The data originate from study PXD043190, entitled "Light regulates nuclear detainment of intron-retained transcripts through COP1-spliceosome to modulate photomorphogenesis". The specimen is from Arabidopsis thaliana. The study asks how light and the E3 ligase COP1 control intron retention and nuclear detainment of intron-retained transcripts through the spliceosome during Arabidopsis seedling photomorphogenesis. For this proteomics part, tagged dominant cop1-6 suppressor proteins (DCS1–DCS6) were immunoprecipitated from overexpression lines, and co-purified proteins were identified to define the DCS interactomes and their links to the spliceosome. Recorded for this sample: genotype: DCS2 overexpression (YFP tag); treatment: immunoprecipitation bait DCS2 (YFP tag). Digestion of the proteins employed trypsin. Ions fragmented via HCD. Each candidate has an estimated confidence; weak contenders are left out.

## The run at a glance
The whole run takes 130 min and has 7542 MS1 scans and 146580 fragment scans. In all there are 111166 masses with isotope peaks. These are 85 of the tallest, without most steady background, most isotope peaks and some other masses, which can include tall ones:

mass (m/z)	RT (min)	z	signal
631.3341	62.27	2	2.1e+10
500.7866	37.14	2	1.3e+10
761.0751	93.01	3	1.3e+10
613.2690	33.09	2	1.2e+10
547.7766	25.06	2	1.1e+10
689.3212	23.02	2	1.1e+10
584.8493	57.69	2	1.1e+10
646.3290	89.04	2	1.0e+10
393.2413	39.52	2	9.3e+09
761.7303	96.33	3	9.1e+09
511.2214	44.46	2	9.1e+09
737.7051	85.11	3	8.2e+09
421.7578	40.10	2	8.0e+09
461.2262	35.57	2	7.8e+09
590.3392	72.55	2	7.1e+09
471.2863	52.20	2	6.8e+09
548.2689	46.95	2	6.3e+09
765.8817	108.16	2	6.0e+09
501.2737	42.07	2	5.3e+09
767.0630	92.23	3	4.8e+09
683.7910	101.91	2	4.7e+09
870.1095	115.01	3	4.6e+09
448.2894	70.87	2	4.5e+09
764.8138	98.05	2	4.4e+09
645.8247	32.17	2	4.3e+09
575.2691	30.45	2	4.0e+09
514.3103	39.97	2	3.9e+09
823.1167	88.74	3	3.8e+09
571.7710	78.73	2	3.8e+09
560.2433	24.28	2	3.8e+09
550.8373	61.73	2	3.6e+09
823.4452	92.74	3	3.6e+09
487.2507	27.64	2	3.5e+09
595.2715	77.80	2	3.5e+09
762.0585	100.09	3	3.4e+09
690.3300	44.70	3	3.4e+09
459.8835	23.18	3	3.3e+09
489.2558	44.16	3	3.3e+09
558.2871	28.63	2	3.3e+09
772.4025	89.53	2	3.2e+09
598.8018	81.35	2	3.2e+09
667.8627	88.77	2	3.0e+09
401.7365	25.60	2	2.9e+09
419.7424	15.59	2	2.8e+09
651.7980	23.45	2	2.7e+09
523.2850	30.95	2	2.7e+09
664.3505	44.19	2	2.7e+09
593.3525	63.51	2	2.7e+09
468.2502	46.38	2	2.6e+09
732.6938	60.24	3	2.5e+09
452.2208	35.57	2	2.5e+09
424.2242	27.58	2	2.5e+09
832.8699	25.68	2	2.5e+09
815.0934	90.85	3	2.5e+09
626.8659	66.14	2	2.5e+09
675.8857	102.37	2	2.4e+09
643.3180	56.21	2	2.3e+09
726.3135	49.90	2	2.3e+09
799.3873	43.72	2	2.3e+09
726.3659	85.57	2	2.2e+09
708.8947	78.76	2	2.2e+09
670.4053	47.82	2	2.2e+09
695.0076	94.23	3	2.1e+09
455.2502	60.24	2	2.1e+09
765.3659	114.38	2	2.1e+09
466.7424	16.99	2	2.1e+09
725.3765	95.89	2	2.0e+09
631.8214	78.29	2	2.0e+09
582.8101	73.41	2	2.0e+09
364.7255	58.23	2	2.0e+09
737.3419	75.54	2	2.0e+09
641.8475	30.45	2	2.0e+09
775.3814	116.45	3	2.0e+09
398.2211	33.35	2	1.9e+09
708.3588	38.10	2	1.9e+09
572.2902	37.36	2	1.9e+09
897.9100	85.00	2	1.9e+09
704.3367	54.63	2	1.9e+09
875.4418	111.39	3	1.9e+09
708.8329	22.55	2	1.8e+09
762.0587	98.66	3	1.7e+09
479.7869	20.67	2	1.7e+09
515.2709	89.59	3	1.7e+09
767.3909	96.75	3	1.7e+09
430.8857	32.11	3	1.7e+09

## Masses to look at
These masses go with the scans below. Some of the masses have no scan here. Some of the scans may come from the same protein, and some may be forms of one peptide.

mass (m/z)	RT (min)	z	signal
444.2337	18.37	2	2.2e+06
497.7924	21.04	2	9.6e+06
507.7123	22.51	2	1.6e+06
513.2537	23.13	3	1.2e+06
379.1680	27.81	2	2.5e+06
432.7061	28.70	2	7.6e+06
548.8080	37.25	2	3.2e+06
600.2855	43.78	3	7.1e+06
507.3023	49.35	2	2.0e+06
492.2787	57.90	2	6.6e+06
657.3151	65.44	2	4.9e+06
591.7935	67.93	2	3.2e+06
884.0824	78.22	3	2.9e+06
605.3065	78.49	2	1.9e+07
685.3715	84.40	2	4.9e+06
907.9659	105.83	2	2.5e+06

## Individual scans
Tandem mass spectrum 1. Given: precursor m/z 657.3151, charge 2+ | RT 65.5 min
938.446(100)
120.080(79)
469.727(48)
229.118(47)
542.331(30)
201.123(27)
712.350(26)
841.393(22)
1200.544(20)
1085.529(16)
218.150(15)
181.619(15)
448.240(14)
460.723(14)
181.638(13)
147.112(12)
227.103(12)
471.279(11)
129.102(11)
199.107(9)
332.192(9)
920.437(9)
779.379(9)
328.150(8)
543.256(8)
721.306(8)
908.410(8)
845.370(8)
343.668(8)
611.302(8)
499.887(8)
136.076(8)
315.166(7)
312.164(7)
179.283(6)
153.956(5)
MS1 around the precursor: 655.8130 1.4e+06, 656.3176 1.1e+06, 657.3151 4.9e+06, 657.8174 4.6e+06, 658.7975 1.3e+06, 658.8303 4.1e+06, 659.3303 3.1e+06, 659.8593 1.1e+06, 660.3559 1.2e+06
Ion assignments: 147.11 [y1 +K]; 218.15 [y2 +A]; 448.24 [y4 +TE]; 611.30 [y5 +Y]; 712.35 [y6 +T]; 841.39 [y7 +E]; 938.45 [y8 +P]; 469.73 [y8++]; 543.26 [y9++ +F]; 1200.54 [y10 +D]; 229.12 [b2 +ID]; 129.10 [y1-H2O]; 920.44 [y8-H2O]; 460.72 [y8-H2O++]; 201.12 [a2]; 199.11 [internal-PE-CO]; 227.10 [internal-PE]; 328.15 [internal-PET]; 721.31 [internal-PETYTE]; 120.08 [F immonium]; 136.08 [Y immonium]
Rank 1: IDFPETYTEAK
Confidence in the match: 99%
Protein: YTH domain-containing protein ECT3 (ECT3, F4K1Z0)

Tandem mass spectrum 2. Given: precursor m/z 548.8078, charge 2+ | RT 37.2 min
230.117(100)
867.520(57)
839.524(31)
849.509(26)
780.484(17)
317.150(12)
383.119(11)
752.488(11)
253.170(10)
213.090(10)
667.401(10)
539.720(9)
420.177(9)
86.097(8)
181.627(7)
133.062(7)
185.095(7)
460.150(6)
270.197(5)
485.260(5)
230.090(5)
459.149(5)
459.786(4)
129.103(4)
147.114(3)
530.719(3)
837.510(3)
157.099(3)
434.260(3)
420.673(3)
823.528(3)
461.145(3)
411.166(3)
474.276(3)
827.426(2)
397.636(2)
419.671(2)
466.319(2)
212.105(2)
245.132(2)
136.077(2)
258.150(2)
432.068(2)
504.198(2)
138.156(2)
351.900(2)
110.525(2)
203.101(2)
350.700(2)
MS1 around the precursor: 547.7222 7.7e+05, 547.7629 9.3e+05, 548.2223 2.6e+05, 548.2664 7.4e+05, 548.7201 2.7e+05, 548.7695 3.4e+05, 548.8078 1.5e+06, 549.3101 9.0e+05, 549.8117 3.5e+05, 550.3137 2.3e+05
Ion assignments: 133.06 [y1 +N]; 230.12 [y2 +P]; 317.15 [y3 +S]; 827.43 [y9]; 270.20 [b2 +IR]; 466.32 [b4 +PV]; 667.40 [b7 +GSG]; 780.48 [b8 +L]; 867.52 [b9 +S]; 434.26 [b9++]; 212.11 [y2-H2O]; 213.09 [y2-NH3]; 253.17 [b2-NH3]; 849.51 [b9-H2O]; 474.28 [b10-NH3++]; 752.49 [a8]; 839.52 [a9]; 129.10 [internal-VG-CO]; 157.10 [internal-VG]; 185.10 [internal-SP]; 258.15 [internal-SGL]; 86.10 [L/I immonium]
Rank 1: IRPVGSGLSPN
Confidence in the match: 99%
Protein: L-galactono-1,4-lactone dehydrogenase, mitochondrial (GLDH, Q9SU56)

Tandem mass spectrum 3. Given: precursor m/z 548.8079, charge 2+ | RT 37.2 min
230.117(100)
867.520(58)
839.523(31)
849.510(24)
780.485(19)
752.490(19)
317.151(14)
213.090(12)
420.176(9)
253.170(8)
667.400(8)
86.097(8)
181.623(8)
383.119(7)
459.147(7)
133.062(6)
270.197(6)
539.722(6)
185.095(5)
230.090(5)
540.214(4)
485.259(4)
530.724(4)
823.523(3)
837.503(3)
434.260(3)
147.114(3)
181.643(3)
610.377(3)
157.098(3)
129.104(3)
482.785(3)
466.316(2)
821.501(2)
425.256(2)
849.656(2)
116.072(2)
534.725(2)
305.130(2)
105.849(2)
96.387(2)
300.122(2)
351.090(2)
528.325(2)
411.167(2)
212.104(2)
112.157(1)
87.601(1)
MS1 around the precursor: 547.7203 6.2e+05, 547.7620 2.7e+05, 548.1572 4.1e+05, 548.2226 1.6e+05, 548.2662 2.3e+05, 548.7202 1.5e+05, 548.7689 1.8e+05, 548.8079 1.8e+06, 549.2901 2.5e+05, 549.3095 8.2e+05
Same precursor as scan 2 and at about the same time. Shared peaks include that scan's b4, b7, b8, b9, b9++, y1, y2 and y3.
Ion assignments: 133.06 [y1 +N]; 230.12 [y2 +P]; 317.15 [y3 +S]; 270.20 [b2 +IR]; 466.32 [b4 +PV]; 610.38 [b6 +GS]; 667.40 [b7 +G]; 780.49 [b8 +L]; 867.52 [b9 +S]; 434.26 [b9++]; 482.79 [b10++ +P]; 212.10 [y2-H2O]; 213.09 [y2-NH3]; 300.12 [y3-NH3]; 253.17 [b2-NH3]; 849.51 [b9-H2O]; 425.26 [b9-H2O++]; 752.49 [a8]; 839.52 [a9]; 129.10 [internal-VG-CO]; 157.10 [internal-VG]; 185.10 [internal-SP]; 86.10 [L/I immonium]
Rank 1: IRPVGSGLSPN
Confidence in the match: 99%
Protein: L-galactono-1,4-lactone dehydrogenase, mitochondrial (GLDH, Q9SU56)

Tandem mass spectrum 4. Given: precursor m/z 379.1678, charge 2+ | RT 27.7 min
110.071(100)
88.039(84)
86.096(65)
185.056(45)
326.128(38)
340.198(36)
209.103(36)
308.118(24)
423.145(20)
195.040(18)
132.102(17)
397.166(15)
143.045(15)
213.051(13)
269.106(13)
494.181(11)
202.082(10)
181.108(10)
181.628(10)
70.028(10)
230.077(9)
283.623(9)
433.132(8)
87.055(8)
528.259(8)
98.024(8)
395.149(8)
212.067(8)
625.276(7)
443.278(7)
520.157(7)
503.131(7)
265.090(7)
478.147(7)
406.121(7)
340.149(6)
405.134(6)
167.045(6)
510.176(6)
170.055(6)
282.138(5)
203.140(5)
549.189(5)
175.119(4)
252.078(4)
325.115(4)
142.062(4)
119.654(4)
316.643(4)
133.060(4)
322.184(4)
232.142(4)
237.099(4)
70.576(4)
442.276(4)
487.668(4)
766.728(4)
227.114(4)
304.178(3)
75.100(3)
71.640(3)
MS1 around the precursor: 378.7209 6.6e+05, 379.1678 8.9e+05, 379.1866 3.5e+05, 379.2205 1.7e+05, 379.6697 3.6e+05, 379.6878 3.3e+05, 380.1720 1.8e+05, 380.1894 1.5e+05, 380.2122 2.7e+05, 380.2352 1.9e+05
Ion assignments: -
Rank 1: not identified

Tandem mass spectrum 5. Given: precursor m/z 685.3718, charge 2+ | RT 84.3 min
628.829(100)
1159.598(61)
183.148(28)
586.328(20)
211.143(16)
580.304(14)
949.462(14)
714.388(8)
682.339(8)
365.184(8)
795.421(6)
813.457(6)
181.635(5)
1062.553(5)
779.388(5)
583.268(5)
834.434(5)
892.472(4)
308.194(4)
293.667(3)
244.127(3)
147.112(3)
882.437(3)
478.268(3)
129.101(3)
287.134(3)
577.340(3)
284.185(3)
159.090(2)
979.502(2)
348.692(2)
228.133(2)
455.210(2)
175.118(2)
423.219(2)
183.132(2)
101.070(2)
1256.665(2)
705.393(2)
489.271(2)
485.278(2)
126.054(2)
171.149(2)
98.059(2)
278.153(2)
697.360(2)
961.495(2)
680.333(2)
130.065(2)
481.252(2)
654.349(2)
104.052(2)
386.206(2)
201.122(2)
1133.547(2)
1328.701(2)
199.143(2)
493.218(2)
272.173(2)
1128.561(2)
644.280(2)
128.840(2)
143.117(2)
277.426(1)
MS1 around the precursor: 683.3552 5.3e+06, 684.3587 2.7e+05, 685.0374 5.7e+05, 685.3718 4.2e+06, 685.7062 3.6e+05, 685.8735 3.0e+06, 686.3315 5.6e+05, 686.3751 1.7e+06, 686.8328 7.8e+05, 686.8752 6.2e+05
Ion assignments: 147.11 [y1 +K]; 278.15 [y2 +M]; 365.18 [y3 +S]; 478.27 [y4 +I]; 577.34 [y5 +V]; 705.39 [y6 +Q]; 834.43 [y7 +E]; 949.46 [y8 +D]; 1062.55 [y9 +I]; 1159.60 [y10 +P]; 580.30 [y10++]; 1256.67 [y11 +P]; 628.83 [y11++]; 211.14 [b2 +LP]; 308.19 [b3 +P]; 892.47 [b8]; 129.10 [y1-H2O]; 183.15 [a2]; 201.12 [internal-IS]; 228.13 [internal-QV]; 423.22 [internal-PPID]; 455.21 [internal-PIDE]; 583.27 [internal-PIDEQ]; 682.34 [internal-PIDEQV]; 101.07 [Q immonium]; 104.05 [M immonium]
Rank 1: LPPIDEQVISMK
Confidence in the match: 99%
Protein: L-galactono-1,4-lactone dehydrogenase, mitochondrial (GLDH, Q9SU56)

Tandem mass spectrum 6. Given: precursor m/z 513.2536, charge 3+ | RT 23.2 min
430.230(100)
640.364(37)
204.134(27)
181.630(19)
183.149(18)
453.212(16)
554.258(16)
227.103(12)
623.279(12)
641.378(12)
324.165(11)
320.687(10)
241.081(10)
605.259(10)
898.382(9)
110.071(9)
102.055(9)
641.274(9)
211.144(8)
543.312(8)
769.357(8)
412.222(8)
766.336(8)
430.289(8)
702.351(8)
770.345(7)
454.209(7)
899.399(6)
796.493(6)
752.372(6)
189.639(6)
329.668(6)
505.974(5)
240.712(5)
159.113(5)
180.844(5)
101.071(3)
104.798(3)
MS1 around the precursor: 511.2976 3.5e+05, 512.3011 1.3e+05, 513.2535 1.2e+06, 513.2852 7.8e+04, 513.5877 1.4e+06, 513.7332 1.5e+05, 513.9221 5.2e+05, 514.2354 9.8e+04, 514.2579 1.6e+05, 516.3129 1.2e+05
Ion assignments: 204.13 [y2 +GK]; 430.23 [y4 +PE]; 543.31 [y5 +L]; 640.36 [y6 +P]; 320.69 [y6++]; 324.17 [b3 +SVH]; 453.21 [b4 +E]; 554.26 [b5 +T]; 769.36 [b7 +SQ]; 898.38 [b8 +E]; 412.22 [y4-H2O]; 752.37 [y7-NH3]; 623.28 [b6-H2O]; 159.11 [a2]; 183.15 [internal-PL-CO]; 211.14 [internal-PL]; 227.10 [internal-EP]; 101.07 [Q immonium]; 102.06 [E immonium]; 110.07 [H immonium]
Rank 1: SVHETSQEPLPEGK
Confidence in the match: 99%
Protein: Eukaryotic translation initiation factor 3 subunit D (At5g44320, Q9FKV6)

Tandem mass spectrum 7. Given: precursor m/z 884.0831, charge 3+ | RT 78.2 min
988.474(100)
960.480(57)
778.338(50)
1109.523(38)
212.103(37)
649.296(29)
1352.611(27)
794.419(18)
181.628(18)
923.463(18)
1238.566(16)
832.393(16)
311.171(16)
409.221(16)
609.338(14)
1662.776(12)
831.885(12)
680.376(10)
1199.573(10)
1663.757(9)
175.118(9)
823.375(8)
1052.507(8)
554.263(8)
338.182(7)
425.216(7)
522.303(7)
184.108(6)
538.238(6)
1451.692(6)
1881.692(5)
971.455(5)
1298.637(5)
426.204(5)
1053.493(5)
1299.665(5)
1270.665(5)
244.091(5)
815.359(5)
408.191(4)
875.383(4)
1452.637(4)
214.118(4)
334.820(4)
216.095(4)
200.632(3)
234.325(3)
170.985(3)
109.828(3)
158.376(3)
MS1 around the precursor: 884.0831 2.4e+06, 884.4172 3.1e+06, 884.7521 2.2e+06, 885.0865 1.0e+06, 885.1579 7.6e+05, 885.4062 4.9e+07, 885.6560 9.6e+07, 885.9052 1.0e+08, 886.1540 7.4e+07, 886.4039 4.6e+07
Ion assignments: 175.12 [y1 +R]; 338.18 [y2 +Y]; 409.22 [y3 +A]; 522.30 [y4 +I]; 609.34 [y5 +S]; 680.38 [y6 +A]; 794.42 [y7 +N]; 923.46 [y8 +E]; 1052.51 [y9 +E]; 1109.52 [y10 +G]; 1238.57 [y11 +E]; 1352.61 [y12 +N]; 1451.69 [y13 +V]; 1662.78 [y15 +PN]; 831.89 [y15++]; 649.30 [b5]; 778.34 [b6 +E]; 875.38 [b7 +P]; 988.47 [b8 +I]; 1199.57 [b10 +PN]; 1298.64 [b11 +V]; 823.38 [y15-NH3++]; 971.46 [b8-NH3]; 960.48 [a8]; 184.11 [internal-PN-CO]; 212.10 [internal-PN]; 214.12 [internal-NV]; 244.09 [internal-NE]; 311.17 [internal-PNV]; 425.22 [internal-PNVN]; 832.39 [y15++ M+1]
Rank 1: RETFDEPIPNVNEGEENASIAYR
Confidence in the match: 99%
Protein: Eukaryotic translation initiation factor 3 subunit D (At5g44320, Q9FKV6)

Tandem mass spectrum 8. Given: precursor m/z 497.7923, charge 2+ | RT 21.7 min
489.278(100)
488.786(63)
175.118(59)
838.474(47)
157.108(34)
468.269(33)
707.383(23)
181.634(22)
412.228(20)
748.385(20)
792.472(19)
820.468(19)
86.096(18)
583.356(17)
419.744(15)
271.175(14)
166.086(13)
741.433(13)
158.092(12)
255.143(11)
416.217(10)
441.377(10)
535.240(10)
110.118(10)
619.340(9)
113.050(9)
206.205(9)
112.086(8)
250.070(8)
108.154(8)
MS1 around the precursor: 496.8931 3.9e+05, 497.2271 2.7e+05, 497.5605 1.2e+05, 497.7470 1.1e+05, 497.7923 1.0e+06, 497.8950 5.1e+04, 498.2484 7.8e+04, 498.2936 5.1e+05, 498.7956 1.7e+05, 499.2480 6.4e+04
Ion assignments: 175.12 [y1 +R]; 583.36 [y5]; 741.43 [y7 +SA]; 838.47 [y8 +P]; 419.74 [y8++]; 412.23 [b4]; 255.14 [b5++ +P]; 707.38 [b7 +PT]; 820.47 [b8 +L]; 157.11 [y1-H2O]; 158.09 [y1-NH3]; 271.18 [y2-NH3]; 792.47 [a8]; 488.79 [precursor-H2O++]; 489.28 [precursor-NH3++]; 86.10 [L/I immonium]; 112.09 [R-NH3 immonium]
Rank 1: RPSAPPTLR
Confidence in the match: 99%
Protein: Light-harvesting complex-like protein OHP2, chloroplastic (OHP2, Q9FEC1)

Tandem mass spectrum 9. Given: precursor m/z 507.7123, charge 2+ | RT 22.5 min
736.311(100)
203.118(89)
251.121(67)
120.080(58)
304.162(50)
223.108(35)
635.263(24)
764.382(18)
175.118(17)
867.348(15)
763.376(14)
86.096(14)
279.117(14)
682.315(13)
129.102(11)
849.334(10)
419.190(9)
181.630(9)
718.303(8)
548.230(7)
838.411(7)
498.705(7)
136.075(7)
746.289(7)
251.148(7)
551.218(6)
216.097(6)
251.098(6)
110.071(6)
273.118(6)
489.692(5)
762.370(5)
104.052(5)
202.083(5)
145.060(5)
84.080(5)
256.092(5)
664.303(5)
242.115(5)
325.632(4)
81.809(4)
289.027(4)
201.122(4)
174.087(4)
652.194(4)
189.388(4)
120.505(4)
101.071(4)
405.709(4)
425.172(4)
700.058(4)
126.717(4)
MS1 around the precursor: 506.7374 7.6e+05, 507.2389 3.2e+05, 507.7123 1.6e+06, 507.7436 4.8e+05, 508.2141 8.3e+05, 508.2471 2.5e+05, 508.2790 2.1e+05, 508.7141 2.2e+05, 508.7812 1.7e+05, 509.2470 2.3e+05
Ion assignments: 175.12 [y1 +R]; 304.16 [y2 +E]; 419.19 [y3 +D]; 548.23 [y4 +E]; 635.26 [y5 +S]; 736.31 [y6 +T]; 867.35 [y7 +M]; 279.12 [b2 +FM]; 718.30 [y6-H2O]; 849.33 [y7-H2O]; 425.17 [y7-H2O++]; 251.12 [a2]; 498.71 [precursor-H2O++]; 104.05 [M immonium]; 120.08 [F immonium]
Rank 1: FMTSEDER
Confidence in the match: 99%
Protein: Eukaryotic initiation factor 4A-3 (TIF4A-3, Q9CAI7)

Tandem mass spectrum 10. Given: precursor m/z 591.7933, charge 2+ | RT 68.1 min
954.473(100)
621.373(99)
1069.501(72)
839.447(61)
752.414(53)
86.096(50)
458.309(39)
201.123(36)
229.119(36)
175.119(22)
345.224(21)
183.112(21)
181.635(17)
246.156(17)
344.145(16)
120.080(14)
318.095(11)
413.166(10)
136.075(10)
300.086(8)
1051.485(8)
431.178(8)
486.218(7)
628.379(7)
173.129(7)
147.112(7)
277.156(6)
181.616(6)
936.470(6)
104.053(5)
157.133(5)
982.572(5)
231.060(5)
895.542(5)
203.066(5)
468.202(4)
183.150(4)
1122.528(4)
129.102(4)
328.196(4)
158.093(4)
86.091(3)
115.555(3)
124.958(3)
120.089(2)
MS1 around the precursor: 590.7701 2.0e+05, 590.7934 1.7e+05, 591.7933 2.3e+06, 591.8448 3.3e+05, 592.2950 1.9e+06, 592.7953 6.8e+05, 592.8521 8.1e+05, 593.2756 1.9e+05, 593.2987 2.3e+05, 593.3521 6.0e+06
Ion assignments: 175.12 [y1 +R]; 246.16 [y2 +A]; 345.22 [y3 +V]; 458.31 [y4 +L]; 621.37 [y5 +Y]; 752.41 [y6 +M]; 839.45 [y7 +S]; 954.47 [y8 +D]; 1069.50 [y9 +D]; 229.12 [b2 +LD]; 344.15 [b3 +D]; 431.18 [b4 +S]; 158.09 [y1-NH3]; 328.20 [y3-NH3]; 936.47 [y8-H2O]; 1051.49 [y9-H2O]; 413.17 [b4-H2O]; 201.12 [a2]; 203.07 [internal-DS]; 231.06 [internal-DD]; 277.16 [internal-YL]; 318.10 [internal-DDS]; 86.10 [L/I immonium]; 104.05 [M immonium]; 136.08 [Y immonium]
Rank 1: LDDSMYLVAR
Confidence in the match: 99%
Protein: Eukaryotic translation initiation factor 3 subunit D (At5g44320, Q9FKV6)

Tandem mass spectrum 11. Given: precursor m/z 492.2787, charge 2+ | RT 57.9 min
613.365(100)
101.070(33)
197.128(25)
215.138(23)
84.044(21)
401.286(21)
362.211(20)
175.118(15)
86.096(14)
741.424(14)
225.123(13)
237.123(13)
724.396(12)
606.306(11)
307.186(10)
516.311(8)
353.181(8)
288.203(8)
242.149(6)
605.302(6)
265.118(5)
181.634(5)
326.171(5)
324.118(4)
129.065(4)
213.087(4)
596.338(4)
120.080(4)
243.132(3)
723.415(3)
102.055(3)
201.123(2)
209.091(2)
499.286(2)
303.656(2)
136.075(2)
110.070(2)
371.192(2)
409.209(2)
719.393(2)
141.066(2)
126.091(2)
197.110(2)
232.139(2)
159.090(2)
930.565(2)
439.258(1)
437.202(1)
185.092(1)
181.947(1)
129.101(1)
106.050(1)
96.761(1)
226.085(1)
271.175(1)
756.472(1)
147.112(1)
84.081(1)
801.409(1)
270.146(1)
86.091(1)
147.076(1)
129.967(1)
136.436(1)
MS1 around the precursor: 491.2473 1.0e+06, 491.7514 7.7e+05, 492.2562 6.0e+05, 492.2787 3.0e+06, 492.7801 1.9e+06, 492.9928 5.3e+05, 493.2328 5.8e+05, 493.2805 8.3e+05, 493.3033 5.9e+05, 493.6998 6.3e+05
Ion assignments: 175.12 [y1 +R]; 288.20 [y2 +L]; 401.29 [y3 +L]; 516.31 [y4 +D]; 613.37 [y5 +P]; 307.19 [y5++]; 741.42 [y6 +Q]; 243.13 [b2 +EL]; 371.19 [b3 +Q]; 271.18 [y2-NH3]; 499.29 [y4-NH3]; 596.34 [y5-NH3]; 723.42 [y6-H2O]; 724.40 [y6-NH3]; 362.21 [y6-H2O++]; 225.12 [b2-H2O]; 353.18 [b3-H2O]; 102.06 [a1]; 215.14 [a2]; 185.09 [internal-PD-CO]; 213.09 [internal-PD]; 242.15 [internal-LQ]; 326.17 [internal-PDL]; 84.04 [E-H2O immonium]; 86.10 [L/I immonium]; 101.07 [Q immonium]
Rank 1: ELQPDLLR
Confidence in the match: 99%
Protein: Eukaryotic initiation factor 4A-3 (TIF4A-3, Q9CAI7)

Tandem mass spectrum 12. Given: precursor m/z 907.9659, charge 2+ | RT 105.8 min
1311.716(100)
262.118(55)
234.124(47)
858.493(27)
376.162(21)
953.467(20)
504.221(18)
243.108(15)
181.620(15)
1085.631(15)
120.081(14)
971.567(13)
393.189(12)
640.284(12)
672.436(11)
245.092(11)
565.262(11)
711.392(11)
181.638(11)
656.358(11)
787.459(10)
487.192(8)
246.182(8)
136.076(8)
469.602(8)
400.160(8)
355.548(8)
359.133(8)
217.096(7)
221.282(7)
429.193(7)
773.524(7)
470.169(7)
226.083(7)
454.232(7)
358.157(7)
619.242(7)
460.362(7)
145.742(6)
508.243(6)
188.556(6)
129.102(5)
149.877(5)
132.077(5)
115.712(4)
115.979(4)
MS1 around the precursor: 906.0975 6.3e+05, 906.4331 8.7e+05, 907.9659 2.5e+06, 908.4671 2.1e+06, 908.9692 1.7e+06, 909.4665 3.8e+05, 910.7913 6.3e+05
Ion assignments: 246.18 [y2 +VK]; 672.44 [y6]; 787.46 [y7 +D]; 858.49 [y8 +A]; 971.57 [y9 +L]; 1085.63 [y10 +N]; 1311.72 [y12 +PE]; 656.36 [y12++]; 262.12 [b2 +NF]; 376.16 [b3 +N]; 504.22 [b4 +Q]; 129.10 [y1-H2O]; 711.39 [y13-H2O++]; 245.09 [b2-NH3]; 358.16 [b3-H2O]; 359.13 [b3-NH3]; 487.19 [b4-NH3]; 234.12 [a2]; 243.11 [internal-NQ]; 454.23 [internal-PENL]; 120.08 [F immonium]
Rank 1: NFNQPENLADLEALVK
Confidence in the match: 99%
Protein: L-galactono-1,4-lactone dehydrogenase, mitochondrial (GLDH, Q9SU56)

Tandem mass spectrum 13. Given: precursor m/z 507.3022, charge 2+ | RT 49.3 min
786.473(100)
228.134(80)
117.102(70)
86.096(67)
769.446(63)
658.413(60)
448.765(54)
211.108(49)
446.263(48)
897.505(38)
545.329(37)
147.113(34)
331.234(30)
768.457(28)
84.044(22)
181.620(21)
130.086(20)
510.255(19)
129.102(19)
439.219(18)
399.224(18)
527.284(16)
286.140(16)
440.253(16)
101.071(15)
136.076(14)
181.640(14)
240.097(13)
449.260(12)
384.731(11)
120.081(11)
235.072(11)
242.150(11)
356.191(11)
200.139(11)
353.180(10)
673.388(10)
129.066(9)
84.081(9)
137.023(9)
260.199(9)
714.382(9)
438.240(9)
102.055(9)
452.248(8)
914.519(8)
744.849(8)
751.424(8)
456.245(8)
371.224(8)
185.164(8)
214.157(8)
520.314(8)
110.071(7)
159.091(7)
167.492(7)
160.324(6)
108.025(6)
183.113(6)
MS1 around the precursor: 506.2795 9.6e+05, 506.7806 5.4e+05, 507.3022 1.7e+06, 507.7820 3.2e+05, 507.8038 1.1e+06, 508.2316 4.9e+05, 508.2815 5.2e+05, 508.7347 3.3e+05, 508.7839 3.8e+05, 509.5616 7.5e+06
Ion assignments: 147.11 [y1 +K]; 260.20 [y2 +I]; 331.23 [y3 +A]; 446.26 [y4 +D]; 545.33 [y5 +V]; 658.41 [y6 +L]; 786.47 [y7 +Q]; 228.13 [b2 +VQ]; 356.19 [b3 +Q]; 129.10 [y1-H2O]; 130.09 [y1-NH3]; 768.46 [y7-H2O]; 769.45 [y7-NH3]; 384.73 [y7-H2O++]; 897.51 [y8-NH3]; 448.77 [y8-H2O++]; 449.26 [y8-NH3++]; 211.11 [b2-NH3]; 452.25 [b4-NH3]; 200.14 [a2]; 214.16 [internal-QL-CO]; 242.15 [internal-QL]; 286.14 [internal-VDA]; 399.22 [internal-LVDA]; 456.25 [internal-QLVD]; 84.04 [Q-NH3 immonium]; 84.08 [K-NH3 immonium]; 86.10 [L/I immonium]; 101.07 [Q immonium]
Rank 1: VQQLVDAIK
Confidence in the match: 99%
Protein: L-galactono-1,4-lactone dehydrogenase, mitochondrial (GLDH, Q9SU56)

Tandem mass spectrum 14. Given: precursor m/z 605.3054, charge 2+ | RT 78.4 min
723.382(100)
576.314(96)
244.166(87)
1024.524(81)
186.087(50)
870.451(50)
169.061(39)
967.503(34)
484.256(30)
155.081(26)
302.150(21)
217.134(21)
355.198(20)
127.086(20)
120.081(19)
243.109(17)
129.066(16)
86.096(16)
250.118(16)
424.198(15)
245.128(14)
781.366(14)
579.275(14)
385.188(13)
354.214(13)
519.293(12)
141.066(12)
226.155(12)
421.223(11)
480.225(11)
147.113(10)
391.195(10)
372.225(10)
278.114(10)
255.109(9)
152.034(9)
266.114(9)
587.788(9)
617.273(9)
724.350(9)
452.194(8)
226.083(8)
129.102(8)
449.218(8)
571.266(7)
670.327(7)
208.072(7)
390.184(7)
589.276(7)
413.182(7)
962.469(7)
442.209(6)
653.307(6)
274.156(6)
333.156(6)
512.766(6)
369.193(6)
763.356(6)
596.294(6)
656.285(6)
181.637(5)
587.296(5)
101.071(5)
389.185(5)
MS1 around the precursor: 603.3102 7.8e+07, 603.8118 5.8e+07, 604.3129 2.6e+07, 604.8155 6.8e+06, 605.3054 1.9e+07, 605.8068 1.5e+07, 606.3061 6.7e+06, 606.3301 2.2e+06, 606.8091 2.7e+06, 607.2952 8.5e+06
Ion assignments: 147.11 [y1 +K]; 244.17 [y2 +P]; 372.23 [y3 +Q]; 519.29 [y4 +F]; 576.31 [y5 +G]; 723.38 [y6 +F]; 870.45 [y7 +F]; 967.50 [y8 +P]; 484.26 [y8++]; 1024.52 [y9 +G]; 512.77 [y9++]; 186.09 [b2 +GQ]; 243.11 [b3 +G]; 129.10 [y1-H2O]; 226.16 [y2-H2O]; 354.21 [y3-H2O]; 355.20 [y3-NH3]; 169.06 [b2-NH3]; 226.08 [b3-NH3]; 617.27 [b6-NH3]; 127.09 [internal-GP-CO]; 155.08 [internal-GP]; 217.13 [internal-PF-CO]; 245.13 [internal-PF]; 302.15 [internal-GPF]; 333.16 [internal-GFQ]; 449.22 [internal-GPFF]; 480.23 [internal-FGFQ]; 724.35 [internal-PFFGFQ]; 101.07 [Q immonium]; 120.08 [F immonium]
Rank 1: GQGPFFGFQPK
Confidence in the match: 99%
Protein: Light-harvesting complex-like protein OHP2, chloroplastic (OHP2, Q9FEC1)

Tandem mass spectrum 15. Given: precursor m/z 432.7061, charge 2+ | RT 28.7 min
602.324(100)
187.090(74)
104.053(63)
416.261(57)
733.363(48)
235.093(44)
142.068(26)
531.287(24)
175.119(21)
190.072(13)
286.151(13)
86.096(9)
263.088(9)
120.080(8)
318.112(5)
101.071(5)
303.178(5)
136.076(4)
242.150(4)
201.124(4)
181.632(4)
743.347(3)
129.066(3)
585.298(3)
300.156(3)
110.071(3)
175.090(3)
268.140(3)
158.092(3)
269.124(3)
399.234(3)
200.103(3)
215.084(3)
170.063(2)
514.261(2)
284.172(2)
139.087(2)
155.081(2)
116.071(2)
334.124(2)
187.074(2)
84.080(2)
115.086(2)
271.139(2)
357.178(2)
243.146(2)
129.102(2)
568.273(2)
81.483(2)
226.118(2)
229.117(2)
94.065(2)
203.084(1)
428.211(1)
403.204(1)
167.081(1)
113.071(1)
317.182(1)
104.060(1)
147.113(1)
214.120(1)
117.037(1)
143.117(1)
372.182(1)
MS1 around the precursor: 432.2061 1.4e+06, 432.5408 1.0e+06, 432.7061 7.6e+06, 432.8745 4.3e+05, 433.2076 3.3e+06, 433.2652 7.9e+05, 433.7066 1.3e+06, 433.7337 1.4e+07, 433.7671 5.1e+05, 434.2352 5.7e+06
Ion assignments: 175.12 [y1 +R]; 303.18 [y2 +Q]; 416.26 [y3 +I]; 531.29 [y4 +D]; 602.32 [y5 +A]; 733.36 [y6 +M]; 263.09 [b2 +MM]; 334.12 [b3 +A]; 158.09 [y1-NH3]; 286.15 [y2-NH3]; 399.23 [y3-NH3]; 514.26 [y4-NH3]; 585.30 [y5-NH3]; 235.09 [a2]; 175.09 [internal-MA-CO]; 201.12 [internal-DI-CO]; 203.08 [internal-MA]; 229.12 [internal-DI]; 242.15 [internal-IQ]; 300.16 [internal-ADI]; 318.11 [internal-MAD]; 357.18 [internal-DIQ]; 428.21 [internal-ADIQ]; 86.10 [L/I immonium]; 101.07 [Q immonium]; 104.05 [M immonium]
Rank 1: MMADIQR
Confidence in the match: 99%
Protein: Eukaryotic initiation factor 4A-3 (TIF4A-3, Q9CAI7)

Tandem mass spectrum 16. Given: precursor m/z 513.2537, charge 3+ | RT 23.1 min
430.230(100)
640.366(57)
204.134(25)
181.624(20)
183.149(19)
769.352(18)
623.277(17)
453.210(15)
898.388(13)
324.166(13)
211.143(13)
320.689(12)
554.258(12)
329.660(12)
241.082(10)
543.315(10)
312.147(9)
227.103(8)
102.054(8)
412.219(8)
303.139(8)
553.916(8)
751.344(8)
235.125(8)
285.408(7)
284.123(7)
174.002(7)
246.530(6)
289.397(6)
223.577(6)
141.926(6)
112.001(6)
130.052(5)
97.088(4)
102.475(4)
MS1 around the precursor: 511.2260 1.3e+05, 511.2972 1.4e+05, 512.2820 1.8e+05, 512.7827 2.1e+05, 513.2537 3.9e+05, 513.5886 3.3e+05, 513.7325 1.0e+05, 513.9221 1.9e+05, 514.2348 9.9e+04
Same precursor as scan 6 and at about the same time. Recurring here: scan 6's b5, b7, b8, y2, y4, y5, y6 and y6++.
Ion assignments: 204.13 [y2 +GK]; 430.23 [y4 +PE]; 543.32 [y5 +L]; 640.37 [y6 +P]; 320.69 [y6++]; 324.17 [b3 +SVH]; 453.21 [b4 +E]; 554.26 [b5 +T]; 769.35 [b7 +SQ]; 898.39 [b8 +E]; 412.22 [y4-H2O]; 623.28 [b6-H2O]; 312.15 [b6-H2O++]; 751.34 [b7-H2O]; 183.15 [internal-PL-CO]; 211.14 [internal-PL]; 227.10 [internal-EP]; 284.12 [internal-PEG]; 102.05 [E immonium]
Rank 1: SVHETSQEPLPEGK
Confidence in the match: 99%
Protein: Eukaryotic translation initiation factor 3 subunit D (At5g44320, Q9FKV6)

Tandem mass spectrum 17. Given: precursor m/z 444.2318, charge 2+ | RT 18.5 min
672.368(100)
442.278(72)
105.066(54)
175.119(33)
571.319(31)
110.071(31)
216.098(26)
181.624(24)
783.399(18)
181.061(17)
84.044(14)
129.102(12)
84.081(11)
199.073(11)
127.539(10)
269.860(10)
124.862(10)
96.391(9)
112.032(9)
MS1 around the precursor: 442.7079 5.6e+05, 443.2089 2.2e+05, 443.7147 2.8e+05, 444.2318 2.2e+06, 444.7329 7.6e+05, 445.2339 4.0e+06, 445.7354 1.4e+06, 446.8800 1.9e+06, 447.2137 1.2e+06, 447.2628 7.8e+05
Ion assignments: 175.12 [y1 +R]; 442.28 [y4 +GPL]; 571.32 [y5 +E]; 672.37 [y6 +T]; 216.10 [b2 +SQ]; 783.40 [y7-NH3]; 199.07 [b2-NH3]; 84.04 [E-H2O immonium]
Rank 1: SQTEGPLR
Confidence in the match: 99%
Protein: Light-harvesting complex-like protein OHP2, chloroplastic (OHP2, Q9FEC1)

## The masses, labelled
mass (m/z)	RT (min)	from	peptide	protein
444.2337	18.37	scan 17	SQTEGPLR	OHP2
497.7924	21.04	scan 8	RPSAPPTLR	OHP2
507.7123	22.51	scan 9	FMTSEDER	TIF4A-3
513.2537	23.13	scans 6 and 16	SVHETSQEPLPEGK	Eukaryotic translation initiation factor 3 subunit D (Q9FKV6)
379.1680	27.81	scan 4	unknown	-
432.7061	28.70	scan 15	MMADIQR	TIF4A-3
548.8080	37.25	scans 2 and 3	IRPVGSGLSPN	GLDH
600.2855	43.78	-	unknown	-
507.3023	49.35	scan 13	VQQLVDAIK	GLDH
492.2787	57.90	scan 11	ELQPDLLR	TIF4A-3
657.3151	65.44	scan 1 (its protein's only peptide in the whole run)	IDFPETYTEAK	ECT3 (rests on one peptide)
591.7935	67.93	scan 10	LDDSMYLVAR	Eukaryotic translation initiation factor 3 subunit D (Q9FKV6)
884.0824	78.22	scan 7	RETFDEPIPNVNEGEENASIAYR	Eukaryotic translation initiation factor 3 subunit D (Q9FKV6)
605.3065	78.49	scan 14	GQGPFFGFQPK	OHP2
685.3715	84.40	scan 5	LPPIDEQVISMK	GLDH
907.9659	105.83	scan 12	NFNQPENLADLEALVK	GLDH

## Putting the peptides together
- Scans 2, 3, 5, 12 and 13: 4 peptides of L-galactono-1,4-lactone dehydrogenase, mitochondrial (GLDH, Q9SU56). These scans cover residues 125-140, 149-159, 195-203 and 235-246 of its 610 residues.
- Scans 6, 7, 10 and 16: 3 peptides of Eukaryotic translation initiation factor 3 subunit D (At5g44320, Q9FKV6). These scans cover residues 309-322, 353-375 and 381-390 of its 588 residues.
- Scans 8, 14 and 17: 3 peptides of Light-harvesting complex-like protein OHP2, chloroplastic (OHP2, Q9FEC1). These scans cover residues 44-60 and 118-128 of its 172 residues.
- Scans 9, 11 and 15: 3 peptides of Eukaryotic initiation factor 4A-3 (TIF4A-3, Q9CAI7). These scans cover residues 47-54 and 383-397 of its 414 residues.